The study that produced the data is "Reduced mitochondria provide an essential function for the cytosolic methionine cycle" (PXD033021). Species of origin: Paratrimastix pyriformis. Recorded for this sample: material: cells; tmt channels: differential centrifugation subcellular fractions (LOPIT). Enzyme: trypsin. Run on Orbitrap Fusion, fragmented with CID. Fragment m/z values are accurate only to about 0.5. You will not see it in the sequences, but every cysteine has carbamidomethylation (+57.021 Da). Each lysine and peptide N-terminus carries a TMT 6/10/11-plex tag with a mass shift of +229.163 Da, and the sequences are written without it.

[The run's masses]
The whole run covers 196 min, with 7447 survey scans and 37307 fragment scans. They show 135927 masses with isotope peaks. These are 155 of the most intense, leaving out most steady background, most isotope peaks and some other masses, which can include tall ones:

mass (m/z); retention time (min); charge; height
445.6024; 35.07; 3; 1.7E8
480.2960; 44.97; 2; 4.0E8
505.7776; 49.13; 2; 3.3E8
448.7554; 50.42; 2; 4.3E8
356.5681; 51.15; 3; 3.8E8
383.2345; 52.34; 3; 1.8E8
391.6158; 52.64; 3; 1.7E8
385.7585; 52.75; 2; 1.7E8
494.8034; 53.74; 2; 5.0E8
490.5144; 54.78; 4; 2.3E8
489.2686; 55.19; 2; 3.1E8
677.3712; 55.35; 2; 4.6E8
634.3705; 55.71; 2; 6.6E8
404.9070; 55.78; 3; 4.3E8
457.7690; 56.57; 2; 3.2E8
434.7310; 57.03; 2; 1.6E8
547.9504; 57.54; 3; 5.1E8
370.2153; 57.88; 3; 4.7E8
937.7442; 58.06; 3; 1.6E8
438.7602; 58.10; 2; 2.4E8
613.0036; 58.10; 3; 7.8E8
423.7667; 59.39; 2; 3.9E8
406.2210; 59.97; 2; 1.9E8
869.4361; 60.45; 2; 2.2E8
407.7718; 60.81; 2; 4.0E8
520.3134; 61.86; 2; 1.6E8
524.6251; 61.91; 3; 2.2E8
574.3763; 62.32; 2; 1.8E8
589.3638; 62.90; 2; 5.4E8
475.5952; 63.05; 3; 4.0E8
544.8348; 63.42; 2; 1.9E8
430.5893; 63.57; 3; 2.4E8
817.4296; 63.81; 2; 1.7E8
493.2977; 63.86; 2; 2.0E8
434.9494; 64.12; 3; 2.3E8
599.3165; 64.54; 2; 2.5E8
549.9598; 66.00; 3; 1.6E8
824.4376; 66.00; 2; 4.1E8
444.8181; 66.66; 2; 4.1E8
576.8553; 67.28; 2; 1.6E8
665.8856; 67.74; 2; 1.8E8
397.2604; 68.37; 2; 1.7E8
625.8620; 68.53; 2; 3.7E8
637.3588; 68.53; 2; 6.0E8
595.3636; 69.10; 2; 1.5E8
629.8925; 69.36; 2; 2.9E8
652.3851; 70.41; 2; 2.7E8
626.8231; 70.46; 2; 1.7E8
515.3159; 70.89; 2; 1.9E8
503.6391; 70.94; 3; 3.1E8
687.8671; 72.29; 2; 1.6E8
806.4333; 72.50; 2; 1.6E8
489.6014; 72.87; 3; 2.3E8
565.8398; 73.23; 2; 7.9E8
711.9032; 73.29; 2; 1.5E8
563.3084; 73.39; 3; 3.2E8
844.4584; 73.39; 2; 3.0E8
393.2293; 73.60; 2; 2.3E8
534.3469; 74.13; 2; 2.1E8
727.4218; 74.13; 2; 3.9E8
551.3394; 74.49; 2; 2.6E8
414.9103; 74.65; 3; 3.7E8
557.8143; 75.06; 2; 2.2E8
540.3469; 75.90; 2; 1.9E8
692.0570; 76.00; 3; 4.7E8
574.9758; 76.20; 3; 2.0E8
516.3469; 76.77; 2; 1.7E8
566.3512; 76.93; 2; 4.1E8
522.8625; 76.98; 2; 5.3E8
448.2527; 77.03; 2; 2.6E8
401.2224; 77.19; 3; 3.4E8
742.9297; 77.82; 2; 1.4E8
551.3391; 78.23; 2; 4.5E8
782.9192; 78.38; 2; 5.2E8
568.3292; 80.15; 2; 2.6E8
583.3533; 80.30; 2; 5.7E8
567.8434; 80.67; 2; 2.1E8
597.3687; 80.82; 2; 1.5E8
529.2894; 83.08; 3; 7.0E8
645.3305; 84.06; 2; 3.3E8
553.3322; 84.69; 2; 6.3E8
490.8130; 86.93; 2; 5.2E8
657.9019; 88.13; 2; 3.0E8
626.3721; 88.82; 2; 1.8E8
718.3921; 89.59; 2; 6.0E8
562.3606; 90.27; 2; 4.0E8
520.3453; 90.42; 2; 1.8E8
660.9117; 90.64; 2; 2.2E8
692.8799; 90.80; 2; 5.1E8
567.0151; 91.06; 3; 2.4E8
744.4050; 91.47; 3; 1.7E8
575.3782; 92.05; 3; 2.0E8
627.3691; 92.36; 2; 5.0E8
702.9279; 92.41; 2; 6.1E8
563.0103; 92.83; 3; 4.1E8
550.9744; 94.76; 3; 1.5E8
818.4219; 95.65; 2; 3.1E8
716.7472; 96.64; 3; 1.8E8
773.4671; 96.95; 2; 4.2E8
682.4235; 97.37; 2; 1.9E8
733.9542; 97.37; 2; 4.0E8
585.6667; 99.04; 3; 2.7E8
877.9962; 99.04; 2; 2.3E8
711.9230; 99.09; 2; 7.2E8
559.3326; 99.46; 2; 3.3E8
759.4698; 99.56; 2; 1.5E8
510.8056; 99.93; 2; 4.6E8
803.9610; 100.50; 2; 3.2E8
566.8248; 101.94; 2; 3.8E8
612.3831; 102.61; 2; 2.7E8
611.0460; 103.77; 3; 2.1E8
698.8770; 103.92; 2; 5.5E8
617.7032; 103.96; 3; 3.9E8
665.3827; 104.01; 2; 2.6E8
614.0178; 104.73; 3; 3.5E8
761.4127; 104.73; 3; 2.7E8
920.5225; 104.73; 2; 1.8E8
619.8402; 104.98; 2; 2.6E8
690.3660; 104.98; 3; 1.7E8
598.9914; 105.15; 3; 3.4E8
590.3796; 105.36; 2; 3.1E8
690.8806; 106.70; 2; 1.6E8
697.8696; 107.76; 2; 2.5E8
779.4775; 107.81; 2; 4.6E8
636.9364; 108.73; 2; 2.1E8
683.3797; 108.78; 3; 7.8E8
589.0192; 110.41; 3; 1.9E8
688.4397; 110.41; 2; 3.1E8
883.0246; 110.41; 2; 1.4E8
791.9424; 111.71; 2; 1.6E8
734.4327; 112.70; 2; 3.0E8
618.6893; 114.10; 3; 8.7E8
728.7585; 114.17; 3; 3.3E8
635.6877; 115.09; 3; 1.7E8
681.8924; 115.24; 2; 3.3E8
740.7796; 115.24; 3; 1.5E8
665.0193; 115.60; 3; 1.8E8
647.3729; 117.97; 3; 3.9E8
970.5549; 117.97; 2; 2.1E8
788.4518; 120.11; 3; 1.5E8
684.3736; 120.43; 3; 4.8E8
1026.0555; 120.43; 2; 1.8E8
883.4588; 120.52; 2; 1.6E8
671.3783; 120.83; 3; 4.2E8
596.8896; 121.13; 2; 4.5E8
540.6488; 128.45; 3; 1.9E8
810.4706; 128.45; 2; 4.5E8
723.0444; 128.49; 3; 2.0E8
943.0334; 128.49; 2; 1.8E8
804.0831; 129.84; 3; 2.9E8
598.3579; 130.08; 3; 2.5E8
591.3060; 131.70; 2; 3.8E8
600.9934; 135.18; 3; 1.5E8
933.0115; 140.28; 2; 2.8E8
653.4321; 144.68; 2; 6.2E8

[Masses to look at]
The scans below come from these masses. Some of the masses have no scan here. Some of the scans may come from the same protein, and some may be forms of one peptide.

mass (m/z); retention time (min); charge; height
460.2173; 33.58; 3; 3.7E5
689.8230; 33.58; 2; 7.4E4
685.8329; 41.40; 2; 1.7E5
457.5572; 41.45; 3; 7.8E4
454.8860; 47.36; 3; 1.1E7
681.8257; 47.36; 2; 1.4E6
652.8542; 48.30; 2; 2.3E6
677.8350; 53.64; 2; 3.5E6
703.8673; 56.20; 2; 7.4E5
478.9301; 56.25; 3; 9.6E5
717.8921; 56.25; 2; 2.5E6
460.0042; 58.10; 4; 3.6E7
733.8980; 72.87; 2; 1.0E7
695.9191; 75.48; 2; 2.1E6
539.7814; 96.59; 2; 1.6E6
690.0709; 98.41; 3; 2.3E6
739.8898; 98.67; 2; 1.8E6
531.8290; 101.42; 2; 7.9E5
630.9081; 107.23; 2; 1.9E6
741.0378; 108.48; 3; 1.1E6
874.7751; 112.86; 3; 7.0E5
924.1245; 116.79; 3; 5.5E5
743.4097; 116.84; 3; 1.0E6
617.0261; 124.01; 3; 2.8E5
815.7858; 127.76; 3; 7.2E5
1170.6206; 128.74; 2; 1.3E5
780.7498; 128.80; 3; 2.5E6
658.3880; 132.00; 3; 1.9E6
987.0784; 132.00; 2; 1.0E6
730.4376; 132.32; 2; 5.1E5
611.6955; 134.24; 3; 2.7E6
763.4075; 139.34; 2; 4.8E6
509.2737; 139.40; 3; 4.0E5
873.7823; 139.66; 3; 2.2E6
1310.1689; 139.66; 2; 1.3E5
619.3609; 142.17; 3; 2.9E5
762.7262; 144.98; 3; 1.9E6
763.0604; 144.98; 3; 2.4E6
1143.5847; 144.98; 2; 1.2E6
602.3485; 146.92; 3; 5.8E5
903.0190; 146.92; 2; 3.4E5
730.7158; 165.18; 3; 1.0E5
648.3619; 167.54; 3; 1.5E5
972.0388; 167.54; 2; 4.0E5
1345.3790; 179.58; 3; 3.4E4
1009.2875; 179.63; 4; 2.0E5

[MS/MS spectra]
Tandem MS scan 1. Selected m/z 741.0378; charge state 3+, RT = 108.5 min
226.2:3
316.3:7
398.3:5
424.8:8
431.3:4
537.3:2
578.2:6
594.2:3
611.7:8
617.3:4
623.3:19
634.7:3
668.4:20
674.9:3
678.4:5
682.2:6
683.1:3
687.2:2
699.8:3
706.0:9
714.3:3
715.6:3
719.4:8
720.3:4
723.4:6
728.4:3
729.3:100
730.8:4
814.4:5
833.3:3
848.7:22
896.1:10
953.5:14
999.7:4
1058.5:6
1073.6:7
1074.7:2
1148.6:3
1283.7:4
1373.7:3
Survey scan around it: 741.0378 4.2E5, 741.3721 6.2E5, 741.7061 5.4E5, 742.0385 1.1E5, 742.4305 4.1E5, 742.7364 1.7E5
Marked peaks:
| m/z | ion |
|---|---|
| 316.3 | y3 +PLS |
| 431.3 | y4 +D |
| 594.2 | y5 +Y |
| 723.4 | y6 +E |
| 1148.6 | y10 |
| 1373.7 | y12 +PQ |
| 398.3 | b2 +PA |
| 623.3 | b4 +PQ |
| 848.7 | b6 +PQ |
| 424.8 | b6 2+ |
| 1073.6 | b8 +PQ |
| 714.3 | b11 2+ +PQE |
| 814.4 | b13 2+ +AE |
| 896.1 | b14 2+ +Y |
| 953.5 | b15 2+ +D |
| 1058.5 | b17 2+ +PL |
| 1074.7 | b8 13C |
Proposed peptide: PAPQPQPQPQEAEYDPLS - near certain
Protein: Coiled-coil domain-containing protein (DUF2037) (PAPYR_3287, A0ABQ8UQC3)

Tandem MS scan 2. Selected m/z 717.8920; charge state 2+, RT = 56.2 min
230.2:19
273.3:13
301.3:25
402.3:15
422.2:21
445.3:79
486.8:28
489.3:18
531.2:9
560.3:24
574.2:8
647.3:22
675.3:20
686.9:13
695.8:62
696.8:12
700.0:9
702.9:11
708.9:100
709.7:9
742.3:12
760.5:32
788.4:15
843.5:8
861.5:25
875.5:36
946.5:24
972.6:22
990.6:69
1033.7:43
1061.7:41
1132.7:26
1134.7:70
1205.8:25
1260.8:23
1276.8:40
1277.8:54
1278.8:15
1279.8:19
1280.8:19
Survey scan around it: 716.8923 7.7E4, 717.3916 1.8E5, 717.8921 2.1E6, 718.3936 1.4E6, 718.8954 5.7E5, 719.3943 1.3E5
Marked peaks:
| m/z | ion |
|---|---|
| 445.3 | y4 |
| 574.2 | y5 +E |
| 675.3 | y6 +T |
| 788.4 | y7 +L |
| 875.5 | y8 +S |
| 946.5 | y9 +A |
| 1033.7 | y10 +S |
| 1134.7 | y11 +T |
| 301.3 | b1 +A |
| 402.3 | b2 +T |
| 489.3 | b3 +S |
| 560.3 | b4 +A |
| 647.3 | b5 +S |
| 760.5 | b6 +L |
| 861.5 | b7 +T |
| 990.6 | b8 +E |
| 1061.7 | b9 +A |
| 1132.7 | b10 +A |
| 1260.8 | b11 +Q |
| 742.3 | b6-H2O |
| 843.5 | b7-H2O |
| 972.6 | b8-H2O |
| 273.3 | a1 |
| 708.9 | precursor-H2O 2+ |
Proposed peptide: ATSASLTEAAQR - near certain
Protein: Kinesin-like protein (PAPYR_725, A0ABQ8UVW2)

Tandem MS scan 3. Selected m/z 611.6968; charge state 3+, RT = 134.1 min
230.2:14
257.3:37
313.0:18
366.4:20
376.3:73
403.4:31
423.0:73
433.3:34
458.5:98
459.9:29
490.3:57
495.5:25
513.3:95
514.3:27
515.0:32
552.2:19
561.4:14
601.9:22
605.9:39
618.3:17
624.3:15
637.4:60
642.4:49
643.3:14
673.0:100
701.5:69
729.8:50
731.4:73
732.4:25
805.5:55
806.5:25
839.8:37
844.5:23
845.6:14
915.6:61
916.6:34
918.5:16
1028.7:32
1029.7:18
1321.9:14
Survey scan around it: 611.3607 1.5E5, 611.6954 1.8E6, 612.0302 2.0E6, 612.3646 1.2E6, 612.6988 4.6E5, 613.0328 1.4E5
Marked peaks:
| m/z | ion |
|---|---|
| 376.3 | y1 +K |
| 513.3 | y2 +H |
| 257.3 | y2 2+ |
| 642.4 | y3 +E |
| 805.5 | y4 +Y |
| 403.4 | y4 2+ |
| 918.5 | y5 +L |
| 459.9 | y5 2+ |
| 495.5 | y6 2+ +A |
| 552.2 | y7 2+ +I |
| 618.3 | b4 |
| 731.4 | b5 +L |
| 366.4 | b5 2+ |
| 844.5 | b6 +I |
| 423.0 | b6 2+ |
| 915.6 | b7 +A |
| 458.5 | b7 2+ |
| 1028.7 | b8 +L |
| 515.0 | b8 2+ |
| 729.8 | b11 2+ +YEH |
| 624.3 | y3-H2O |
| 605.9 | precursor-H2O 3+ |
| 514.3 | y2 13C |
| 643.3 | y3 13C |
| 732.4 | b5 13C |
| 806.5 | y4 13C |
| 845.6 | b6 13C |
| 916.6 | b7 13C |
| 1029.7 | b8 13C |
Proposed peptide: SLGMLIALYEHK - near certain
Protein: Glucose-6-phosphate isomerase (GPI, A0SNW8)

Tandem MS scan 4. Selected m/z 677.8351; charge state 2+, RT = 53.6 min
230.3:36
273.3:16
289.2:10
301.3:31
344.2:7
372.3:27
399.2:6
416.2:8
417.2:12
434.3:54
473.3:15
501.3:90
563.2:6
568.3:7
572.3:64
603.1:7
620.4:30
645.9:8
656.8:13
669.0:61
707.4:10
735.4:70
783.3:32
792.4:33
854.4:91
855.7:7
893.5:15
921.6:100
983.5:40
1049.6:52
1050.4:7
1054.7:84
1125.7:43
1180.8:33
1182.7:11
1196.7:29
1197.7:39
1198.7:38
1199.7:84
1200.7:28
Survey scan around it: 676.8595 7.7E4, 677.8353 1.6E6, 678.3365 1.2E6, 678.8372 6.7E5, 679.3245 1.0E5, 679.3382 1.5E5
Marked peaks:
| m/z | ion |
|---|---|
| 434.3 | y3 +QMR |
| 563.2 | y4 +E |
| 620.4 | y5 +G |
| 783.3 | y6 +Y |
| 854.4 | y7 +A |
| 983.5 | y8 +E |
| 1054.7 | y9 +A |
| 301.3 | b1 +A |
| 372.3 | b2 +A |
| 501.3 | b3 +E |
| 572.3 | b4 +A |
| 735.4 | b5 +Y |
| 792.4 | b6 +G |
| 921.6 | b7 +E |
| 1049.6 | b8 +Q |
| 289.2 | y2-NH3 |
| 416.2 | y3-H2O |
| 417.2 | y3-NH3 |
| 603.1 | y5-NH3 |
| 273.3 | a1 |
| 344.2 | a2 |
| 473.3 | a3 |
| 707.4 | a5 |
| 893.5 | a7 |
| 669.0 | precursor-H2O 2+ |
| 1050.4 | b8 13C |
Proposed peptide: AAEAYGEQMR - near certain
Protein: Coiled-coil domain-containing protein (DUF2037) (PAPYR_3287, A0ABQ8UQC3)

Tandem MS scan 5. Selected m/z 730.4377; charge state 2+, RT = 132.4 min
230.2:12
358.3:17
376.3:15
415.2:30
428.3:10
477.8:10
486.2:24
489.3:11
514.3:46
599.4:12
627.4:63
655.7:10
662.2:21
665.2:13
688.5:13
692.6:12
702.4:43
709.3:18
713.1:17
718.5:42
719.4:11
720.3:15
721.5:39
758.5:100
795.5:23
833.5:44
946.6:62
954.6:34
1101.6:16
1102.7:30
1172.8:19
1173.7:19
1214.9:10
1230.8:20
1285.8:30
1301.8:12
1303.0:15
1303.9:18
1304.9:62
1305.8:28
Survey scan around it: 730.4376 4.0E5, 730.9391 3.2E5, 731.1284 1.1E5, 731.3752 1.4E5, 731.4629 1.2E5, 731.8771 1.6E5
Marked peaks:
| m/z | ion |
|---|---|
| 702.4 | y6 |
| 833.5 | y7 +M |
| 946.6 | y8 +I |
| 1102.7 | y10 +GV |
| 1173.7 | y11 +A |
| 358.3 | b2 +GA |
| 415.2 | b3 +G |
| 514.3 | b4 +V |
| 627.4 | b5 +I |
| 758.5 | b6 +M |
| 954.6 | b8 +PV |
| 1101.6 | b9 +F |
| 1172.8 | b10 +A |
| 1285.8 | b11 +L |
| 489.3 | y4-NH3 |
| 599.4 | a5 |
| 721.5 | precursor-H2O 2+ |
Proposed peptide: GAGVIMPVFALR - near certain
Protein: 4-alpha-glucanotransferase (PAPYR_3605, A0ABQ8UQA7)

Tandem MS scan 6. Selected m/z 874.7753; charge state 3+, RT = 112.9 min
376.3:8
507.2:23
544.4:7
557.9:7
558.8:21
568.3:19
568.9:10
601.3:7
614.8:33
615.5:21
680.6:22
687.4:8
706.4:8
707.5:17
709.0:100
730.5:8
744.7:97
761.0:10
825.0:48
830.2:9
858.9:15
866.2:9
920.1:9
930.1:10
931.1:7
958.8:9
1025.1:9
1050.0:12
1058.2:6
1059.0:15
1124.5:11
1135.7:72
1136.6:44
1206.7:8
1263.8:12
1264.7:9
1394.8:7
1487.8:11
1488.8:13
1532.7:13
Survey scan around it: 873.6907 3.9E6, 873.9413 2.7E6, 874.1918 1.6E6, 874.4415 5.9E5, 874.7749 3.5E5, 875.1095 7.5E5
Marked peaks:
| m/z | ion |
|---|---|
| 376.3 | y1 +K |
| 507.2 | y2 +M |
| 707.5 | y4 +TV |
| 1135.7 | y8 |
| 568.3 | y8 2+ |
| 1206.7 | y9 +A |
| 1263.8 | y10 +G |
| 1394.8 | y11 +M |
| 558.8 | b7 2+ |
| 614.8 | b8 2+ +L |
| 680.6 | b9 2+ +M |
| 709.0 | b10 2+ +G |
| 1487.8 | b11 +A |
| 744.7 | b11 2+ |
| 958.8 | b15 2+ |
| 1059.0 | b17 2+ +TV |
| 687.4 | a4 |
| 1050.0 | b17-NH3 2+ or b17-H2O 2+ |
| 1136.6 | y8 13C |
| 1264.7 | y10 13C |
Proposed peptide: QHYGDVWLMGAPSDETVMK - near certain
Protein: Rho-GAP domain-containing protein (PAPYR_6934, A0ABQ8UE87)

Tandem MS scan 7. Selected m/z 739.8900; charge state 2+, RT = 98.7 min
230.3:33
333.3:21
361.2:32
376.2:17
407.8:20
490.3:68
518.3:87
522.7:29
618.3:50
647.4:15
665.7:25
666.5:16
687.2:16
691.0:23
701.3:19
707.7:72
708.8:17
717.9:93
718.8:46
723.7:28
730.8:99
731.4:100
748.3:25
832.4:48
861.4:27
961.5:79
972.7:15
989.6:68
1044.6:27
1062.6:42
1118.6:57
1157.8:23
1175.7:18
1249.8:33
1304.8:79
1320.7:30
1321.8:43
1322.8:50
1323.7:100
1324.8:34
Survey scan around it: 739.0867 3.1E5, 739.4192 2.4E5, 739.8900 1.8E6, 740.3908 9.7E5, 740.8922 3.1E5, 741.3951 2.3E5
Marked peaks:
| m/z | ion |
|---|---|
| 518.3 | y4 |
| 647.4 | y5 +E |
| 748.3 | y6 +T |
| 861.4 | y7 +L |
| 989.6 | y8 +Q |
| 1118.6 | y9 +E |
| 361.2 | b1 +M |
| 490.3 | b2 +E |
| 618.3 | b3 +Q |
| 832.4 | b5 +LT |
| 961.5 | b6 +E |
| 1062.6 | b7 +T |
| 1175.7 | b8 +L |
| 1044.6 | b7-H2O |
| 1157.8 | b8-H2O |
| 333.3 | a1 |
| 730.8 | precursor-H2O 2+ |
Proposed peptide: MEQLTETLER - near certain
Protein: Coiled-coil domain-containing protein (DUF2037) (PAPYR_3287, A0ABQ8UQC3)

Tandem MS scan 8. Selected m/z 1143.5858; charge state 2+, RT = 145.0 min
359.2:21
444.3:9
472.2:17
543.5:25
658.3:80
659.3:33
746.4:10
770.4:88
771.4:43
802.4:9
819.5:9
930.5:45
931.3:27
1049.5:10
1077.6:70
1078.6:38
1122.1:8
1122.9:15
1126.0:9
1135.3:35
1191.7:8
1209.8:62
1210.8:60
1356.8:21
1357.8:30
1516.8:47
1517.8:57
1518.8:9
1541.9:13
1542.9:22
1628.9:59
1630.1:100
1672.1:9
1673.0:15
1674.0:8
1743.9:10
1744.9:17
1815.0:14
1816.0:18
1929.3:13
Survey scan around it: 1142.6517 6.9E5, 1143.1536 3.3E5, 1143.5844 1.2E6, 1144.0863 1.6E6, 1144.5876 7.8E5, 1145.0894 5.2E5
Marked peaks:
| m/z | ion |
|---|---|
| 770.4 | y6 |
| 1209.8 | y10 |
| 1356.8 | y11 +F |
| 1541.9 | y13 +GQ |
| 1628.9 | y14 +S |
| 1743.9 | y15 +D |
| 1815.0 | y16 +A |
| 359.2 | b1 +E |
| 472.2 | b2 +I |
| 543.5 | b3 +A |
| 658.3 | b4 +D |
| 802.4 | b6 +SG |
| 930.5 | b7 +Q |
| 1077.6 | b8 +F |
| 1516.8 | b12 |
| 1191.7 | y10-H2O |
| 444.3 | a2 |
| 1049.5 | a8 |
| 659.3 | b4 13C |
| 771.4 | y6 13C |
| 931.3 | b7 13C |
| 1078.6 | b8 13C |
| 1816.0 | y16 13C |
Proposed peptide: EIADSGQFPNLDYATIFR - near certain
Protein: SET domain-containing protein (PAPYR_6478, A0ABQ8UF85)

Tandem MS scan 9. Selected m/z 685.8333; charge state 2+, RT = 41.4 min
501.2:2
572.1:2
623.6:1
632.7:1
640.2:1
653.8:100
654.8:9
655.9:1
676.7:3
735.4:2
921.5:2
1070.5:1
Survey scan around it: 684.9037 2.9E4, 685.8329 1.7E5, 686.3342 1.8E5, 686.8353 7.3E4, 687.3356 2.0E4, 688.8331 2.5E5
Relative to scan 4, the neutral mass is about 16.00 Da heavier. The peaks in common include scan 4's b4, b5 and b7.
Marked peaks:
| m/z | ion |
|---|---|
| 572.1 | b4 |
| 735.4 | b5 +Y |
| 921.5 | b7 +GE |
| 676.7 | precursor-H2O 2+ |
Proposed peptide: AAEAYGEQM[Oxidation]R - very likely
Protein: Coiled-coil domain-containing protein (DUF2037) (PAPYR_3287, A0ABQ8UQC3)

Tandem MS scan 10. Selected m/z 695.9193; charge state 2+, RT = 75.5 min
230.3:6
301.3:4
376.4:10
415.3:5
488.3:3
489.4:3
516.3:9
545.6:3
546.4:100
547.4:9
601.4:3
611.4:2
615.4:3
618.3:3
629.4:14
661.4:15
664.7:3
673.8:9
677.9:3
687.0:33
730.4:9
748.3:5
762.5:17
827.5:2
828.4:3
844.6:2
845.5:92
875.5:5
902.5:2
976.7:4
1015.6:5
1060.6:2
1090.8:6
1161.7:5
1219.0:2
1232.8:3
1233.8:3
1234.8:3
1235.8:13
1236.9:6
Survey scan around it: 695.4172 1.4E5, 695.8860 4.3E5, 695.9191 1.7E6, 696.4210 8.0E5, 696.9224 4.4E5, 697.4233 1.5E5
Marked peaks:
| m/z | ion |
|---|---|
| 376.4 | y1 +K |
| 489.4 | y2 +L |
| 546.4 | y3 +G |
| 661.4 | y4 +D |
| 730.4 | b6 |
| 845.5 | b7 +D |
| 902.5 | b8 +G |
| 1015.6 | b9 +L |
| 415.3 | y6-H2O 2+ |
| 827.5 | b7-H2O |
| 828.4 | b7-NH3 |
| 516.3 | a4 |
| 687.0 | precursor-H2O 2+ |
| 547.4 | y3 13C |
Proposed peptide: SGAVSVDGLK - likely
Protein: Uncharacterized protein (PAPYR_7586, A0ABQ8UCR4), if the peptide is right

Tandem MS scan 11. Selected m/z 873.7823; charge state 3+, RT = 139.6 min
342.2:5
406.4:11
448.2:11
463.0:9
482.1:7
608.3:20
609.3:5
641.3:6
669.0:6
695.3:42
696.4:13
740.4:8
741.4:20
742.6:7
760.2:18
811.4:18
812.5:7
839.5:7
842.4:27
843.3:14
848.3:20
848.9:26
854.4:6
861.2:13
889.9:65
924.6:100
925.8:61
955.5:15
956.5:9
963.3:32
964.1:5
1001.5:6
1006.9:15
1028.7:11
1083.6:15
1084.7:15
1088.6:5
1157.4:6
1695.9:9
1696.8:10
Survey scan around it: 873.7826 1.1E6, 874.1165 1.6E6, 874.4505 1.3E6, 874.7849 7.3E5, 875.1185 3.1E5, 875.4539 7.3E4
Marked peaks:
| m/z | ion |
|---|---|
| 448.2 | y4 |
| 608.3 | y5 +C |
| 695.3 | y6 +S |
| 842.4 | y7 +F |
| 955.5 | y8 +L |
| 1083.6 | y9 +Q |
| 1695.9 | y15 |
| 848.3 | y15 2+ |
| 641.3 | b5 |
| 740.4 | b6 +V |
| 811.4 | b7 +A |
| 406.4 | b7 2+ |
| 924.6 | b8 +I |
| 463.0 | b8 2+ |
| 889.9 | b16 2+ |
| 963.3 | b17 2+ +F |
| 1006.9 | b18 2+ +S |
| 839.5 | y15-H2O 2+ |
| 609.3 | y5 13C |
| 696.4 | y6 13C |
| 812.5 | b7 13C |
| 843.3 | y7 13C |
| 925.8 | b8 13C |
| 956.5 | y8 13C |
| 1696.8 | y15 13C |
Proposed peptide: GPVTGVAIPEDASLQLFSCSADR - very likely
Protein: U3 small nucleolar RNA-interacting protein 2 (PAPYR_4354, A0ABQ8UQ03)

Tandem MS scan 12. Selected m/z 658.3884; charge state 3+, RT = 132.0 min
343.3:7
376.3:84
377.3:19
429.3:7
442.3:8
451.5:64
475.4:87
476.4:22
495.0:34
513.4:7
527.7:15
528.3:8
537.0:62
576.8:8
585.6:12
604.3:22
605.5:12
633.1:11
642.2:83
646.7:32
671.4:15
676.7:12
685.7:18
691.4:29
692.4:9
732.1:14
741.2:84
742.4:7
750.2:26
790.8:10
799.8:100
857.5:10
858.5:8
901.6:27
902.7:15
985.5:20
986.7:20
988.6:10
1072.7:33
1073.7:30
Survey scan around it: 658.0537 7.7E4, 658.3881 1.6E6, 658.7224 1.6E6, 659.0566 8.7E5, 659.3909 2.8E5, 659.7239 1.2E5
Marked peaks:
| m/z | ion |
|---|---|
| 376.3 | y1 +K |
| 475.4 | y2 +V |
| 604.3 | y3 +E |
| 691.4 | y4 +S |
| 901.6 | y6 +PL |
| 451.5 | y6 2+ |
| 988.6 | y7 +S |
| 495.0 | y7 2+ |
| 343.3 | b1 +I |
| 513.4 | b3 +GL |
| 671.4 | b5 +GT |
| 857.5 | b6 +W |
| 429.3 | b6 2+ |
| 985.5 | b7 +Q |
| 1072.7 | b8 +S |
| 537.0 | b8 2+ |
| 585.6 | b9 2+ +P |
| 642.2 | b10 2+ +L |
| 685.7 | b11 2+ +S |
| 750.2 | b12 2+ +E |
| 799.8 | b13 2+ +V |
| 633.1 | b10-H2O 2+ |
| 741.2 | b12-H2O 2+ |
| 377.3 | y1 13C |
| 476.4 | y2 13C |
| 692.4 | y4 13C |
| 902.7 | y6 13C |
Proposed peptide: IGLGTWQSPLSEVK - near certain
Protein: Aldose reductase A (PAPYR_6365, A0ABQ8UHV1)

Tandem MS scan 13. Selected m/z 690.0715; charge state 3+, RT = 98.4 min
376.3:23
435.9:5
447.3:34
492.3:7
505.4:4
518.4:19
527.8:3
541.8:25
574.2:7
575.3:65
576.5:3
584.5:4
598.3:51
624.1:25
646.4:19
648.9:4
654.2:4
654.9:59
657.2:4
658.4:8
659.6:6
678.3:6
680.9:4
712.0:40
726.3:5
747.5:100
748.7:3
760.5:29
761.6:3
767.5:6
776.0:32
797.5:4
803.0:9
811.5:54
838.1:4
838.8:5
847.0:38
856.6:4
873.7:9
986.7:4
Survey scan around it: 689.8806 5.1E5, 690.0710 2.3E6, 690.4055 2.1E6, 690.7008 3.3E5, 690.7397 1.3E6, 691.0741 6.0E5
Marked peaks:
| m/z | ion |
|---|---|
| 376.3 | y1 +K |
| 447.3 | y2 +A |
| 518.4 | y3 +A |
| 575.3 | y4 +G |
| 646.4 | y5 +A |
| 760.5 | y6 +N |
| 873.7 | y7 +L |
| 986.7 | y8 +L |
| 658.4 | b3 +QYH |
| 435.9 | b5 2+ +PD |
| 492.3 | b6 2+ +I |
| 541.8 | b7 2+ +V |
| 598.3 | b8 2+ +L |
| 654.9 | b9 2+ +L |
| 712.0 | b10 2+ +N |
| 747.5 | b11 2+ +A |
| 776.0 | b12 2+ +G |
| 811.5 | b13 2+ +A |
| 847.0 | b14 2+ +A |
| 838.1 | b14-H2O 2+ |
| 576.5 | y4 13C |
| 761.6 | y6 13C |
Proposed peptide: QYHPDIVLLNAGAAK - near certain
Protein: 4-alpha-glucanotransferase (PAPYR_3605, A0ABQ8UQA7)

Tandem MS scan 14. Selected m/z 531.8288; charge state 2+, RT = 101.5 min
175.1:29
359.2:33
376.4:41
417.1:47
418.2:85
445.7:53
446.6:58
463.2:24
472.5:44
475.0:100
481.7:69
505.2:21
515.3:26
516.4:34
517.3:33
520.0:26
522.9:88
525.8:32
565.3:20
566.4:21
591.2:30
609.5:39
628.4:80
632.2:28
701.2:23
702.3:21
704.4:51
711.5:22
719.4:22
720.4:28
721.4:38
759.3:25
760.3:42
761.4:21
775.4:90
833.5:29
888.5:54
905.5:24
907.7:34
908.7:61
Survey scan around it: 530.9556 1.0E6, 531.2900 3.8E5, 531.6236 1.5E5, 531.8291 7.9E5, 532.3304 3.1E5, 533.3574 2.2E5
Marked peaks: no ion series assigned
Proposed peptide: no confident match

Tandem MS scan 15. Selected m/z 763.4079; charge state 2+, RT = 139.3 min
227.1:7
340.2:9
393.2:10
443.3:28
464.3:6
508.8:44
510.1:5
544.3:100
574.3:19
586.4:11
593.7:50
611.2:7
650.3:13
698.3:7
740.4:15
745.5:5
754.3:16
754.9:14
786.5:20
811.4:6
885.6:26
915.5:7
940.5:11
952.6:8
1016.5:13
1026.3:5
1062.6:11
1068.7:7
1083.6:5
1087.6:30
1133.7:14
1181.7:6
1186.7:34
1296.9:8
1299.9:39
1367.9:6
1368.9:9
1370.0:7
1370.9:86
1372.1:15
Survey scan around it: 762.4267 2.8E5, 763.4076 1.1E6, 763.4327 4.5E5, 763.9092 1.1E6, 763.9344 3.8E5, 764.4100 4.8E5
Marked peaks:
| m/z | ion |
|---|---|
| 227.1 | y2 +AH |
| 340.2 | y3 +L |
| 740.4 | y7 |
| 952.6 | y9 +PD |
| 1083.6 | y10 +M |
| 443.3 | b2 +NV |
| 574.3 | b3 +M |
| 786.5 | b5 +PD |
| 885.6 | b6 +V |
| 1016.5 | b7 +M |
| 1087.6 | b8 +A |
| 1186.7 | b9 +V |
| 1299.9 | b10 +L |
| 1370.9 | b11 +A |
| 754.3 | precursor-H2O 2+ |
Proposed peptide: NVMPDVMAVLAH - near certain
Protein: Glucose-6-phosphate isomerase (GPI, A0SNW8)

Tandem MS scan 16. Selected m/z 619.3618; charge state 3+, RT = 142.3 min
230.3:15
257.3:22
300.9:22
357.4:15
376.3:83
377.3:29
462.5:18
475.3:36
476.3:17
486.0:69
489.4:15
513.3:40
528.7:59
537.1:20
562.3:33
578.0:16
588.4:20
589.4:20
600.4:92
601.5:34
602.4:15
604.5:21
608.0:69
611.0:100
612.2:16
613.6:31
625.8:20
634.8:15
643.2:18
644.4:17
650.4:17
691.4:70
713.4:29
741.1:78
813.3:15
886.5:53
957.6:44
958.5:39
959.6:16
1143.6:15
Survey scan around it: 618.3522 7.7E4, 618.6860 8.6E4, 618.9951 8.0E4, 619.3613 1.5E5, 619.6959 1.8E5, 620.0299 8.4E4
Marked peaks:
| m/z | ion |
|---|---|
| 376.3 | y1 +K |
| 513.3 | y2 +H |
| 257.3 | y2 2+ |
| 600.4 | y3 +S |
| 300.9 | y3 2+ |
| 713.4 | y4 +L |
| 357.4 | y4 2+ |
| 486.0 | y6 2+ +AW |
| 650.4 | y9 2+ +TLD |
| 886.5 | b6 |
| 957.6 | b7 +A |
| 1143.6 | b8 +W |
| 741.1 | b11 2+ +LSH |
| 613.6 | precursor-H2O 3+ |
| 377.3 | y1 13C |
| 601.5 | y3 13C |
Proposed peptide: VLDTLDAWLSHK - near certain
Protein: Thymus-specific serine protease (PAPYR_4796, A0ABQ8UP29)

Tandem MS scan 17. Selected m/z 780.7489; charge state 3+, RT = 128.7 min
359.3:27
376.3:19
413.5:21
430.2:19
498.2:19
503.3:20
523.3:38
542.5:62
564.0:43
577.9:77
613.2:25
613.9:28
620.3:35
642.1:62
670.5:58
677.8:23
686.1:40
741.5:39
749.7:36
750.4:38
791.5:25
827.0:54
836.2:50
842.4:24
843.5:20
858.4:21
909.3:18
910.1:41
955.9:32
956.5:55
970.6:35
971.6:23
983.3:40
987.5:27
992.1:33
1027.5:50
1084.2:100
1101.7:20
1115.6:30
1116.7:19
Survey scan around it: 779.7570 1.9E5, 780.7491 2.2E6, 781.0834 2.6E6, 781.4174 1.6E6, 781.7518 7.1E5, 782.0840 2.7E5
Marked peaks:
| m/z | ion |
|---|---|
| 359.3 | y3 +ALR |
| 430.2 | y4 +A |
| 858.4 | y8 |
| 987.5 | y9 +E |
| 1115.6 | y11 +GA |
| 686.1 | y14 2+ +LAA |
| 749.7 | y15 2+ +Q |
| 842.4 | b6 |
| 970.6 | b7 +Q |
| 613.2 | b10 2+ +LAA |
| 642.1 | b11 2+ +G |
| 955.9 | b17 2+ |
| 1027.5 | b19 2+ +AA |
| 677.8 | b12 2+ or y14-NH3 2+ |
| 971.6 | b7 13C |
| 1116.7 | y11 13C |
Proposed peptide: IGELEAQLAAGAEDQNAAALR - very likely
Protein: Coiled-coil domain-containing protein (DUF2037) (PAPYR_3287, A0ABQ8UQC3)

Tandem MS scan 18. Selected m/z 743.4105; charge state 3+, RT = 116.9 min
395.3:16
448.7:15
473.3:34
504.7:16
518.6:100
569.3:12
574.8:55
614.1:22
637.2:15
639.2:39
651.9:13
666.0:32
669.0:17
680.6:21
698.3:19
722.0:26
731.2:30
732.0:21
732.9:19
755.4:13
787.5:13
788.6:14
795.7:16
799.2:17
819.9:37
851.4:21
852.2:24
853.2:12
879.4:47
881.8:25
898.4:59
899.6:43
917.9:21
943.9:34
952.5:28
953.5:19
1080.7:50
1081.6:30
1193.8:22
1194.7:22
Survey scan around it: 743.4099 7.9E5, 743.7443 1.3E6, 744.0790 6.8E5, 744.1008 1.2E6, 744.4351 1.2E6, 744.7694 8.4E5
Marked peaks:
| m/z | ion |
|---|---|
| 395.3 | y3 +YGR |
| 637.2 | y5 +LE |
| 851.4 | y7 +TL |
| 952.5 | y8 +T |
| 1080.7 | y9 +Q |
| 1193.8 | y10 +I |
| 666.0 | y11 2+ +H |
| 943.9 | y16 2+ |
| 569.3 | b3 +LPE |
| 698.3 | b4 +E |
| 898.4 | b6 +TV |
| 518.6 | b7 2+ +H |
| 574.8 | b8 2+ +I |
| 639.2 | b9 2+ +Q |
| 917.9 | b14 2+ |
| 787.5 | b12-H2O 2+ |
| 899.6 | b6 13C |
| 953.5 | y8 13C |
| 1081.6 | y9 13C |
Proposed peptide: LPEETVHIQTTLLEYGR - near certain
Protein: Coiled-coil domain-containing protein (DUF2037) (PAPYR_3287, A0ABQ8UQC3)

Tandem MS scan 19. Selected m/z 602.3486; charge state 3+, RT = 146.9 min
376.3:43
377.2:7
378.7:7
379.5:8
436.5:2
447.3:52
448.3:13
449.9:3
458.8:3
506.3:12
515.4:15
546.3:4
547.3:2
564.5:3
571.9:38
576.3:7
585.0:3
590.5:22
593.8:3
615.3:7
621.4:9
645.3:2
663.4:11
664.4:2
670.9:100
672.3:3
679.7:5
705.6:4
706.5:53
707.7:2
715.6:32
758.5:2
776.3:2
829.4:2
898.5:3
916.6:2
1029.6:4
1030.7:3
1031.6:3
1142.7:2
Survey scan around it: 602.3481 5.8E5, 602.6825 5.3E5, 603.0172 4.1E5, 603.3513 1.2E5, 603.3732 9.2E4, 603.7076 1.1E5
Marked peaks:
| m/z | ion |
|---|---|
| 376.3 | y1 +K |
| 447.3 | y2 +A |
| 576.3 | y3 +E |
| 663.4 | y4 +S |
| 829.4 | b5 |
| 916.6 | b6 +S |
| 458.8 | b6 2+ |
| 1029.6 | b7 +L |
| 515.4 | b7 2+ |
| 1142.7 | b8 +L |
| 571.9 | b8 2+ |
| 615.3 | b9 2+ +S |
| 715.6 | b11 2+ +EA |
| 758.5 | y5-H2O |
| 898.5 | b6-H2O |
| 449.9 | b6-H2O 2+ |
| 506.3 | b7-H2O 2+ |
| 670.9 | b10-H2O 2+ |
| 706.5 | b11-H2O 2+ |
| 377.2 | y1 13C |
| 448.3 | y2 13C |
| 664.4 | y4 13C |
| 1030.7 | b7 13C |
Proposed peptide: VEELESLLSEAK - near certain
Protein: Kinesin-like protein (PAPYR_725, A0ABQ8UVW2)

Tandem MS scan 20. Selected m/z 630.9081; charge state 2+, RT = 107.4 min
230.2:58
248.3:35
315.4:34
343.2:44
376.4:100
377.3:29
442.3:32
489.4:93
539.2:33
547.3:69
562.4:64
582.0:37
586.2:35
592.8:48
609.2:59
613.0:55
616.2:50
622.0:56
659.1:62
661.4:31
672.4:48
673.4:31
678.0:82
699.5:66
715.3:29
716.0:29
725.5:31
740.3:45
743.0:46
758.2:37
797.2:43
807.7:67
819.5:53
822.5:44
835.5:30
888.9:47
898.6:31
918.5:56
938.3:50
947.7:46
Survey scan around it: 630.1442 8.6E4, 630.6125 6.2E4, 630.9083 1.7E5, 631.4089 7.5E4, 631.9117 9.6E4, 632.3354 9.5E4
Marked peaks:
| m/z | ion |
|---|---|
| 376.4 | y1 +K |
| 562.4 | y2 +W |
| 661.4 | y3 +V |
| 819.5 | y5 +SA |
| 918.5 | y6 +V |
| 343.2 | b1 +L |
| 442.3 | b2 +V |
| 699.5 | b5 +SAV |
| 622.0 | precursor-H2O 2+ |
| 377.3 | y1 13C |
Proposed peptide: LVSAVWK - likely
Protein: Phosphoenolpyruvate synthase (PAPYR_7372, A0ABQ8UFK7), if the peptide is right

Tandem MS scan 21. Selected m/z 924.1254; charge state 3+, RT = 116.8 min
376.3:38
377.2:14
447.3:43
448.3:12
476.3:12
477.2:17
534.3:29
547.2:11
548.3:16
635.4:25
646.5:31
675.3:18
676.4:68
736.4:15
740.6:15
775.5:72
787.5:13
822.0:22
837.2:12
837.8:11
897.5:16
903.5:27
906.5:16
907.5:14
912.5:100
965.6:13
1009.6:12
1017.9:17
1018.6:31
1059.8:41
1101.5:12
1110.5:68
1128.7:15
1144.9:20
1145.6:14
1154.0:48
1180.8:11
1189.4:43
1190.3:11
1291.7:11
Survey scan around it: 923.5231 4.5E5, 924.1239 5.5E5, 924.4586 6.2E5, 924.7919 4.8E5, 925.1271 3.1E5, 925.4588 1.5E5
Marked peaks:
| m/z | ion |
|---|---|
| 376.3 | y1 +K |
| 447.3 | y2 +A |
| 534.3 | y3 +S |
| 635.4 | y4 +T |
| 736.4 | y5 +T |
| 965.6 | y7 +QT |
| 1128.7 | y8 +Y |
| 740.6 | y11 2+ +FGF |
| 787.5 | b5 |
| 1291.7 | b9 |
| 646.5 | b9 2+ |
| 822.0 | b12 2+ +FGF |
| 903.5 | b13 2+ +Y |
| 1017.9 | b15 2+ +QT |
| 1145.6 | b8-NH3 |
| 377.2 | y1 13C |
| 448.3 | y2 13C |
Proposed peptide: AWTAQTCNEFGFYQTTTSAK - near certain
Protein: Thymus-specific serine protease (PAPYR_4796, A0ABQ8UP29)

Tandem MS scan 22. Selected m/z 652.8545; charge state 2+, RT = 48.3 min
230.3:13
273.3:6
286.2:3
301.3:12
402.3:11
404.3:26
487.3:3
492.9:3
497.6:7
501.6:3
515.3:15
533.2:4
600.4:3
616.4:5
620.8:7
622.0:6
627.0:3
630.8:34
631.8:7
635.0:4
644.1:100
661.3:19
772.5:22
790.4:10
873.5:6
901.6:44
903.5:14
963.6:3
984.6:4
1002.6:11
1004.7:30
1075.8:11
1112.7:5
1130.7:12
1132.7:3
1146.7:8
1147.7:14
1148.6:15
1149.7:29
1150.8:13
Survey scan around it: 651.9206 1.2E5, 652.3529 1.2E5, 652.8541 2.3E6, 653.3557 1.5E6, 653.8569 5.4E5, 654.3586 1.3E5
Marked peaks:
| m/z | ion |
|---|---|
| 404.3 | y3 +TQR |
| 533.2 | y4 +E |
| 661.3 | y5 +Q |
| 790.4 | y6 +E |
| 903.5 | y7 +L |
| 1004.7 | y8 +T |
| 301.3 | b1 +A |
| 402.3 | b2 +T |
| 772.5 | b5 +LEQ |
| 901.6 | b6 +E |
| 1002.6 | b7 +T |
| 1130.7 | b8 +Q |
| 286.2 | y2-NH3 |
| 984.6 | b7-H2O |
| 1112.7 | b8-H2O |
| 273.3 | a1 |
| 487.3 | a3 |
| 616.4 | a4 |
| 873.5 | a6 |
| 515.3 | b3 or y4-H2O |
| 644.1 | precursor-H2O 2+ |
Proposed peptide: ATLEQETQR - near certain
Protein: Coiled-coil domain-containing protein (DUF2037) (PAPYR_3287, A0ABQ8UQC3)

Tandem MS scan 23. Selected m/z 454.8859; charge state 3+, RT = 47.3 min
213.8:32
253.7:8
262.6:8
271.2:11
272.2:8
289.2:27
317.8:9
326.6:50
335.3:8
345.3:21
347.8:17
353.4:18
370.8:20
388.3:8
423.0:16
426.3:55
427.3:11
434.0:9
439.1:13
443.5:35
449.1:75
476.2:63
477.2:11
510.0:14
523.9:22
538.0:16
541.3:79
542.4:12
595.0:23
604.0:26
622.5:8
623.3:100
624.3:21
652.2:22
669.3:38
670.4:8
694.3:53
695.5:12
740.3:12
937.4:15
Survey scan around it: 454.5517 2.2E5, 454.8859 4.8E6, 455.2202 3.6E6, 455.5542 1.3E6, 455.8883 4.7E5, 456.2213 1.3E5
Marked peaks:
| m/z | ion |
|---|---|
| 289.2 | y2 +NR |
| 426.3 | y3 +H |
| 213.8 | y3 2+ |
| 541.3 | y4 +D |
| 271.2 | y4 2+ |
| 669.3 | y5 +Q |
| 335.3 | y5 2+ |
| 740.3 | y6 +A |
| 370.8 | y6 2+ |
| 510.0 | y8 2+ +MF |
| 345.3 | b1 +D |
| 476.2 | b2 +M |
| 623.3 | b3 +F |
| 694.3 | b4 +A |
| 347.8 | b4 2+ |
| 937.4 | b6 +QD |
| 538.0 | b7 2+ +H |
| 595.0 | b8 2+ +N |
| 449.1 | precursor-H2O 3+ |
| 427.3 | y3 13C |
| 477.2 | b2 13C |
| 542.4 | y4 13C |
| 624.3 | b3 13C |
| 670.4 | y5 13C |
| 695.5 | b4 13C |
Proposed peptide: DMFAQDHNR - near certain
Protein: Glucose-6-phosphate isomerase (GPI, A0SNW8)

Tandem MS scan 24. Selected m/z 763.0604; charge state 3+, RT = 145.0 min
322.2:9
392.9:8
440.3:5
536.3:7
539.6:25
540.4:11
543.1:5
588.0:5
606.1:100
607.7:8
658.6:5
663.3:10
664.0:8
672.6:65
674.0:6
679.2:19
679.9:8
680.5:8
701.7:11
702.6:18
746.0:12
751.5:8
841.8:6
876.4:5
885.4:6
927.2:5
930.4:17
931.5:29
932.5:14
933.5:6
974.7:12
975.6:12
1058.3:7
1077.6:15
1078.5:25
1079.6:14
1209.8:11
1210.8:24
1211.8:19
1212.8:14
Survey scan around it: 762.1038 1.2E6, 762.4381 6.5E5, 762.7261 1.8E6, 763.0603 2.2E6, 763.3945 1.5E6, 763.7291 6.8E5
Marked peaks:
| m/z | ion |
|---|---|
| 322.2 | y2 +FR |
| 536.3 | y4 +TI |
| 885.4 | y7 +DYA |
| 1209.8 | y10 +PNL |
| 679.2 | y11 2+ +F |
| 543.1 | b3 +EIA |
| 658.6 | b4 +D |
| 930.4 | b7 +SGQ |
| 1077.6 | b8 +F |
| 588.0 | b9 2+ +P |
| 701.7 | b11 2+ +NL |
Proposed peptide: EIADSGQFPNLDYATIFR with an M+1 precursor - likely; EIADSGQFPN[Deamidated]LDYATIFR - long shot
Protein: SET domain-containing protein (PAPYR_6478, A0ABQ8UF85)

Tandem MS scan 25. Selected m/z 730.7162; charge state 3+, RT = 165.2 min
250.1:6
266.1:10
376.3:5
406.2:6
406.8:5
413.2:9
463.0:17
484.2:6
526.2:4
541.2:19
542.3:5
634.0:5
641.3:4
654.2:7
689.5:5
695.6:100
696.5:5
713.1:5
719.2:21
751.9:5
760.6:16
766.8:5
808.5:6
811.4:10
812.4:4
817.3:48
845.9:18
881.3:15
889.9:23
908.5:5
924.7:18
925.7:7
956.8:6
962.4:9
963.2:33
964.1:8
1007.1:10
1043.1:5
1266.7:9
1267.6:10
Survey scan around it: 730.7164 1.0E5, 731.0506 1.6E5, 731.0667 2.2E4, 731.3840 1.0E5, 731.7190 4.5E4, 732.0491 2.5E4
Against scan 11, the neutral mass is about 429.20 Da lighter. Shared peaks include scan 11's b5, b7, b8, b8 2+, b16 2+ and b17 2+. Shifted by that mass: scan 11's y6 to 266.1 (y2 here), y7 to 413.2 (y3 here), y8 to 526.2 (y4 here), y9 to 654.2 (y5 here), y15 to 1266.7 (y11 here).
Marked peaks:
| m/z | ion |
|---|---|
| 266.1 | y2 +SC |
| 413.2 | y3 +F |
| 526.2 | y4 +L |
| 654.2 | y5 +Q |
| 1266.7 | y11 |
| 641.3 | b5 |
| 811.4 | b7 +VA |
| 924.7 | b8 +I |
| 463.0 | b8 2+ |
| 889.9 | b16 2+ |
| 963.2 | b17 2+ +F |
| 908.5 | y8-NH3 |
| 812.4 | b7 13C |
Proposed peptide: GPVTGVAIPEDASLQLFSC - very likely
Protein: U3 small nucleolar RNA-interacting protein 2 (PAPYR_4354, A0ABQ8UQ03)

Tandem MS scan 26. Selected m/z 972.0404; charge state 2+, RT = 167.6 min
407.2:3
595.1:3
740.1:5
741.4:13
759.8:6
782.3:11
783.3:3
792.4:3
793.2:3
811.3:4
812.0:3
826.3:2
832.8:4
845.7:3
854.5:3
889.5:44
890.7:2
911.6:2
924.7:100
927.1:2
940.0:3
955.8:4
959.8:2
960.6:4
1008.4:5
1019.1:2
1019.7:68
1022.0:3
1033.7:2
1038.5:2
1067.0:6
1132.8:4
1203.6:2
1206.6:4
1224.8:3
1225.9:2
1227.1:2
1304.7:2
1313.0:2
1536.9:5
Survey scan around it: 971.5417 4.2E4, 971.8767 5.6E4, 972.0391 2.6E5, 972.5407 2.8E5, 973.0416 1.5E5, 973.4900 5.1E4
Against scan 25, the neutral mass is about 247.06 Da lighter. Recurring here: that scan's b7 and b8. Shifted by that mass: scan 25's y5 to 407.2 (y3 here), y11 to 1019.7 (y9 here).
Marked peaks:
| m/z | ion |
|---|---|
| 407.2 | y3 +QLF |
| 1019.7 | y9 |
| 1203.6 | y11 +AI |
| 811.3 | b7 |
| 924.7 | b8 +I |
| 1536.9 | b14 |
Proposed peptide: GPVTGVAIPEDASLQLF - very likely
Protein: U3 small nucleolar RNA-interacting protein 2 (PAPYR_4354, A0ABQ8UQ03)

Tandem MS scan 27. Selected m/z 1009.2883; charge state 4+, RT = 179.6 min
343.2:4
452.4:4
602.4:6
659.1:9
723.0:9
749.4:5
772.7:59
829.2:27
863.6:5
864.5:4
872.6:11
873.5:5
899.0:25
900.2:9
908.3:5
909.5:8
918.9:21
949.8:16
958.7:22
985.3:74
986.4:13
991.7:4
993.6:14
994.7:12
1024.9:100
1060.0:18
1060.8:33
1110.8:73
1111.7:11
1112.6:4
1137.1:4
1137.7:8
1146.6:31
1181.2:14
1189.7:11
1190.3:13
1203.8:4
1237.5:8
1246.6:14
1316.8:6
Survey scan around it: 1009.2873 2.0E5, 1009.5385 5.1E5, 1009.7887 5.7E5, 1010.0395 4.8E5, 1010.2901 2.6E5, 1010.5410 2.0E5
Marked peaks:
| m/z | ion |
|---|---|
| 343.2 | y3 +PAR |
| 909.5 | y8 |
| 918.9 | y17 2+ |
| 1024.9 | y19 2+ +PD |
| 1060.0 | y20 2+ +A |
| 1110.8 | y21 2+ +T |
| 1189.7 | y23 2+ +SA |
| 1246.6 | y24 2+ +L |
| 749.4 | b4 |
| 993.6 | b6 +PF |
| 1203.8 | b8 +PL |
| 602.4 | b8 2+ |
| 1316.8 | b9 +L |
| 659.1 | b9 2+ |
| 723.0 | b10 2+ +Q |
| 772.7 | b11 2+ +V |
| 829.2 | b12 2+ +L |
| 872.6 | b13 2+ +S |
| 908.3 | b14 2+ +A |
| 958.7 | b15 2+ +T |
| 1137.1 | y22-H2O 2+ |
| 1237.5 | y24-H2O 2+ |
Proposed peptide: YIENPFPLLQVLSATAPDPALTGQPFDPTRPDPAR - very likely
Protein: Phosphoenolpyruvate synthase (PAPYR_7372, A0ABQ8UFK7)

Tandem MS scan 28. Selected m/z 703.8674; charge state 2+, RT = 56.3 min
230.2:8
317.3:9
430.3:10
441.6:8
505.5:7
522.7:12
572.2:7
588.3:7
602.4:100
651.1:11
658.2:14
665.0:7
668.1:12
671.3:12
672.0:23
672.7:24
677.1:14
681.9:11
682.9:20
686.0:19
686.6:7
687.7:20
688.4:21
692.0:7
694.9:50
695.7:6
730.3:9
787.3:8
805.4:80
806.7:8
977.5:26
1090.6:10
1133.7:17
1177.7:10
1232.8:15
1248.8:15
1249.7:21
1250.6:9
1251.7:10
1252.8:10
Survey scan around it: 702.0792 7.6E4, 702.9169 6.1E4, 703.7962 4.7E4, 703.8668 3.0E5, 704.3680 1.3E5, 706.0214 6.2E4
Marked peaks:
| m/z | ion |
|---|---|
| 805.4 | y7 |
| 977.5 | y9 +GD |
| 1090.6 | y10 +L |
| 317.3 | b1 +S |
| 430.3 | b2 +L |
| 602.4 | b4 +GD |
| 730.3 | b5 +Q |
| 1133.7 | b9 |
| 787.3 | y7-H2O |
| 694.9 | precursor-H2O 2+ |
Proposed peptide: SLGDQCTAAVR - near certain
Protein: Thymus-specific serine protease (PAPYR_4796, A0ABQ8UP29)

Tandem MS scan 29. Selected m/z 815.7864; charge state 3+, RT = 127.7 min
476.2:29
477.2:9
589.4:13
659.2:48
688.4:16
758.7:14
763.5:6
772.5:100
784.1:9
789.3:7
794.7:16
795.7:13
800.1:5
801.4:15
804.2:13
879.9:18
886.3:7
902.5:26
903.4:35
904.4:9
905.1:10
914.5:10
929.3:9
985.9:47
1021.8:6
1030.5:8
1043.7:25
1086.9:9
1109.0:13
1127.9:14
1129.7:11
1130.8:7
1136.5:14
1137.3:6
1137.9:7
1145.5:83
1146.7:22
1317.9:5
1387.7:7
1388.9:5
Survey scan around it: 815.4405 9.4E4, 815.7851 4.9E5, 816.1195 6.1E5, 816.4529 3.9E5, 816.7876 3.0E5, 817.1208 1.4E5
Marked peaks:
| m/z | ion |
|---|---|
| 902.5 | y7 |
| 659.2 | y9 2+ +GK |
| 879.9 | y13 2+ |
| 929.3 | y14 2+ +V |
| 985.9 | y15 2+ +L |
| 476.2 | b2 +MD |
| 589.4 | b3 +L |
| 688.4 | b4 +V |
| 789.3 | b5 +T |
| 903.4 | b6 +N |
| 1129.7 | b8 +PE |
| 914.5 | b12 2+ |
| 1030.5 | b14 2+ +MT |
| 1086.9 | b15 2+ +I |
| 1136.5 | b16 2+ +V |
| 905.1 | b12-H2O 2+ |
| 477.2 | b2 13C |
| 904.4 | b6 13C |
| 1130.8 | b8 13C |
Proposed peptide: MDLVTNPEGKPWMTIVR - near certain
Protein: F-box domain-containing protein (PAPYR_10312, A0ABQ8UC04)

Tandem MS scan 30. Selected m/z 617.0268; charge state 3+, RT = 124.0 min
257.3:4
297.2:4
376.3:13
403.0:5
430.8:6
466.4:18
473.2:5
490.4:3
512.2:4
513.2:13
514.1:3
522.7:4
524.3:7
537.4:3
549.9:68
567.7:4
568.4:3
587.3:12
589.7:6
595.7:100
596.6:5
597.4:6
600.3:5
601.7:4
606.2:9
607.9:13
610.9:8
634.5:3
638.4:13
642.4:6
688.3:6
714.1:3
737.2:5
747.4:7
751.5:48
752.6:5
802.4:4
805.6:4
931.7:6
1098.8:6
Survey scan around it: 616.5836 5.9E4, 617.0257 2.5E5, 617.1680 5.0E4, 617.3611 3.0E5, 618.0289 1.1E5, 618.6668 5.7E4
Relative to scan 3, the neutral mass is about 15.99 Da heavier. Shared peaks include that scan's y1, y2, y2 2+, y3 and y4. Shifted by that mass, divided by the ion's charge: that scan's b5 to 747.4, b6 2+ to 430.8, b7 to 931.7, b7 2+ to 466.4.
Marked peaks:
| m/z | ion |
|---|---|
| 376.3 | y1 +K |
| 513.2 | y2 +H |
| 257.3 | y2 2+ |
| 642.4 | y3 +E |
| 805.6 | y4 +Y |
| 747.4 | b5 |
| 430.8 | b6 2+ +I |
| 931.7 | b7 +A |
| 466.4 | b7 2+ |
| 595.7 | b9-H2O 2+ |
| 610.9 | precursor-H2O 3+ |
| 514.1 | y2 13C |
Proposed peptide: SLGM[Oxidation]LIALYEHK - near certain
Protein: Glucose-6-phosphate isomerase (GPI, A0SNW8)

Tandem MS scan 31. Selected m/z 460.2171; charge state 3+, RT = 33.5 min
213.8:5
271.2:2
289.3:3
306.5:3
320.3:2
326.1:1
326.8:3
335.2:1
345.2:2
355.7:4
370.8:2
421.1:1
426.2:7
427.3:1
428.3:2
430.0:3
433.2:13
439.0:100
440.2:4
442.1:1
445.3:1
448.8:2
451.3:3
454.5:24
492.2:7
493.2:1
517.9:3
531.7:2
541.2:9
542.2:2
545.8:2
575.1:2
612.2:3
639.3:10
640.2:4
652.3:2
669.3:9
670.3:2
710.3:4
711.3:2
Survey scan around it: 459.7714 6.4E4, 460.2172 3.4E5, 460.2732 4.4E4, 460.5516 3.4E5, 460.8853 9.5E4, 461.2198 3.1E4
Against scan 23, the neutral mass is about 15.99 Da heavier. Recurring here: scan 23's b1, y3, y4, y5 and y6 2+. Moved by the same mass, divided by the ion's charge: scan 23's b2 to 492.2, b3 to 639.3, b4 to 710.3, b4 2+ to 355.7, b7 2+ to 545.8.
Marked peaks:
| m/z | ion |
|---|---|
| 426.2 | y3 +HNR |
| 541.2 | y4 +D |
| 669.3 | y5 +Q |
| 370.8 | y6 2+ +A |
| 517.9 | y8 2+ +M[Oxidation]F |
| 345.2 | b1 +D |
| 492.2 | b2 +M[Oxidation] |
| 639.3 | b3 +F |
| 710.3 | b4 +A |
| 355.7 | b4 2+ |
| 545.8 | b7 2+ +QDH |
| 454.5 | precursor-H2O 3+ |
| 427.3 | y3 13C |
| 493.2 | b2 13C |
| 542.2 | y4 13C |
| 640.2 | b3 13C |
| 670.3 | y5 13C |
| 711.3 | b4 13C |
Proposed peptide: DM[Oxidation]FAQDHNR - near certain
Protein: Glucose-6-phosphate isomerase (GPI, A0SNW8)

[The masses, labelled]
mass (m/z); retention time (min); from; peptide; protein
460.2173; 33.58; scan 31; DM[Oxidation]FAQDHNR; GPI
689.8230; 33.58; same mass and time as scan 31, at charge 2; DM[Oxidation]FAQDHNR; GPI
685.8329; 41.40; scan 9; AAEAYGEQM[Oxidation]R; Coiled-coil domain-containing protein (DUF2037) (A0ABQ8UQC3)
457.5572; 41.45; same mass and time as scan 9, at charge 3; AAEAYGEQM[Oxidation]R; Coiled-coil domain-containing protein (DUF2037) (A0ABQ8UQC3)
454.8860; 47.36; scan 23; DMFAQDHNR; GPI
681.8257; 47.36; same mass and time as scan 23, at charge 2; DMFAQDHNR; GPI
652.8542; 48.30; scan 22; ATLEQETQR; Coiled-coil domain-containing protein (DUF2037) (A0ABQ8UQC3)
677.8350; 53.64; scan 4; AAEAYGEQMR; Coiled-coil domain-containing protein (DUF2037) (A0ABQ8UQC3)
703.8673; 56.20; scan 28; SLGDQCTAAVR; Thymus-specific serine protease (A0ABQ8UP29)
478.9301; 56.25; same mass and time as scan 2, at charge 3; ATSASLTEAAQR; Kinesin-like protein (A0ABQ8UVW2)
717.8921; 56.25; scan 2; ATSASLTEAAQR; Kinesin-like protein (A0ABQ8UVW2)
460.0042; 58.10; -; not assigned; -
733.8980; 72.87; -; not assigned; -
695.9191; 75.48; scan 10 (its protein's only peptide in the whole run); SGAVSVDGLK (uncertain); Uncharacterized protein (A0ABQ8UCR4), if the peptide is right (rests on one peptide)
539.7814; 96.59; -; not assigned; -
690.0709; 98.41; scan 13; QYHPDIVLLNAGAAK; 4-alpha-glucanotransferase (A0ABQ8UQA7)
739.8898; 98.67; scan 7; MEQLTETLER; Coiled-coil domain-containing protein (DUF2037) (A0ABQ8UQC3)
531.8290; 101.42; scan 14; not assigned; -
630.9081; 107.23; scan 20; LVSAVWK (uncertain); Phosphoenolpyruvate synthase (A0ABQ8UFK7), if the peptide is right
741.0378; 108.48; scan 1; PAPQPQPQPQEAEYDPLS; Coiled-coil domain-containing protein (DUF2037) (A0ABQ8UQC3)
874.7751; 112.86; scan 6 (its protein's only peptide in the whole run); QHYGDVWLMGAPSDETVMK; Rho-GAP domain-containing protein (A0ABQ8UE87) (rests on one peptide)
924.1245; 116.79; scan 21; AWTAQTCNEFGFYQTTTSAK; Thymus-specific serine protease (A0ABQ8UP29)
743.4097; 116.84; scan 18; LPEETVHIQTTLLEYGR; Coiled-coil domain-containing protein (DUF2037) (A0ABQ8UQC3)
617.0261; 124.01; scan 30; SLGM[Oxidation]LIALYEHK; GPI
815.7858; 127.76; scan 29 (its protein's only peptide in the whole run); MDLVTNPEGKPWMTIVR; F-box domain-containing protein (A0ABQ8UC04) (rests on one peptide)
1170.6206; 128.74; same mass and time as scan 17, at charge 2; IGELEAQLAAGAEDQNAAALR; Coiled-coil domain-containing protein (DUF2037) (A0ABQ8UQC3)
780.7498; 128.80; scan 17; IGELEAQLAAGAEDQNAAALR; Coiled-coil domain-containing protein (DUF2037) (A0ABQ8UQC3)
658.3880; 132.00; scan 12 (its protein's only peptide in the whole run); IGLGTWQSPLSEVK; Aldose reductase A (A0ABQ8UHV1) (rests on one peptide)
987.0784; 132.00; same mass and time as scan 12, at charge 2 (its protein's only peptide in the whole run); IGLGTWQSPLSEVK; Aldose reductase A (A0ABQ8UHV1) (rests on one peptide)
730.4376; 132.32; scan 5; GAGVIMPVFALR; 4-alpha-glucanotransferase (A0ABQ8UQA7)
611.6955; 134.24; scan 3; SLGMLIALYEHK; GPI
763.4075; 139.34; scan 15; NVMPDVMAVLAH; GPI
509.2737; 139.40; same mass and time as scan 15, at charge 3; NVMPDVMAVLAH; GPI
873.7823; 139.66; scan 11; GPVTGVAIPEDASLQLFSCSADR; U3 small nucleolar RNA-interacting protein 2 (A0ABQ8UQ03)
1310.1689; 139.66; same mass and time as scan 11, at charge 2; GPVTGVAIPEDASLQLFSCSADR; U3 small nucleolar RNA-interacting protein 2 (A0ABQ8UQ03)
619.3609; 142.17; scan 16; VLDTLDAWLSHK; Thymus-specific serine protease (A0ABQ8UP29)
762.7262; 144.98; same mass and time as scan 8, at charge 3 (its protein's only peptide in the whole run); EIADSGQFPNLDYATIFR; SET domain-containing protein (A0ABQ8UF85) (rests on one peptide)
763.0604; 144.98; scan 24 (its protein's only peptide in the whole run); EIADSGQFPNLDYATIFR with an M+1 precursor (uncertain); SET domain-containing protein (A0ABQ8UF85) (rests on one peptide)
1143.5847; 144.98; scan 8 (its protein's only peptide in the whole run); EIADSGQFPNLDYATIFR; SET domain-containing protein (A0ABQ8UF85) (rests on one peptide)
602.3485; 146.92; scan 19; VEELESLLSEAK; Kinesin-like protein (A0ABQ8UVW2)
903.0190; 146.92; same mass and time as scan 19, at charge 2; VEELESLLSEAK; Kinesin-like protein (A0ABQ8UVW2)
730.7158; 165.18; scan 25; GPVTGVAIPEDASLQLFSC; U3 small nucleolar RNA-interacting protein 2 (A0ABQ8UQ03)
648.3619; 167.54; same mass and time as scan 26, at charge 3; GPVTGVAIPEDASLQLF; U3 small nucleolar RNA-interacting protein 2 (A0ABQ8UQ03)
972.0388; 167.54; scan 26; GPVTGVAIPEDASLQLF; U3 small nucleolar RNA-interacting protein 2 (A0ABQ8UQ03)
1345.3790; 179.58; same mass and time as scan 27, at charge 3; YIENPFPLLQVLSATAPDPALTGQPFDPTRPDPAR; Phosphoenolpyruvate synthase (A0ABQ8UFK7)
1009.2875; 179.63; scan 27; YIENPFPLLQVLSATAPDPALTGQPFDPTRPDPAR; Phosphoenolpyruvate synthase (A0ABQ8UFK7)

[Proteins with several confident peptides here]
- Scans 1, 4, 7, 9, 17, 18 and 22: 6 peptides of Coiled-coil domain-containing protein (DUF2037) (PAPYR_3287, A0ABQ8UQC3). These scans cover residues 217-233, 330-339, 399-408, 456-485 and 751-768 of its 768 residues.
- Scans 2 and 19: 2 peptides of Kinesin-like protein (PAPYR_725, A0ABQ8UVW2). These scans cover residues 242-253 and 261-272 of its 806 residues.
- Scans 3, 15, 23, 30 and 31: 3 peptides of Glucose-6-phosphate isomerase (GPI, A0SNW8). These scans cover residues 20-28, 109-120 and 476-487 of its 548 residues.
- Scans 5 and 13: 2 peptides of 4-alpha-glucanotransferase (PAPYR_3605, A0ABQ8UQA7). These scans cover residues 215-229 and 619-630 of its 1404 residues.
- Scans 11, 25 and 26: 3 peptides of U3 small nucleolar RNA-interacting protein 2 (PAPYR_4354, A0ABQ8UQ03). These scans cover residues 182-204 of its 578 residues.
- Scans 16, 21 and 28: 3 peptides of Thymus-specific serine protease (PAPYR_4796, A0ABQ8UP29). These scans cover residues 212-222, 342-361 and 464-475 of its 475 residues.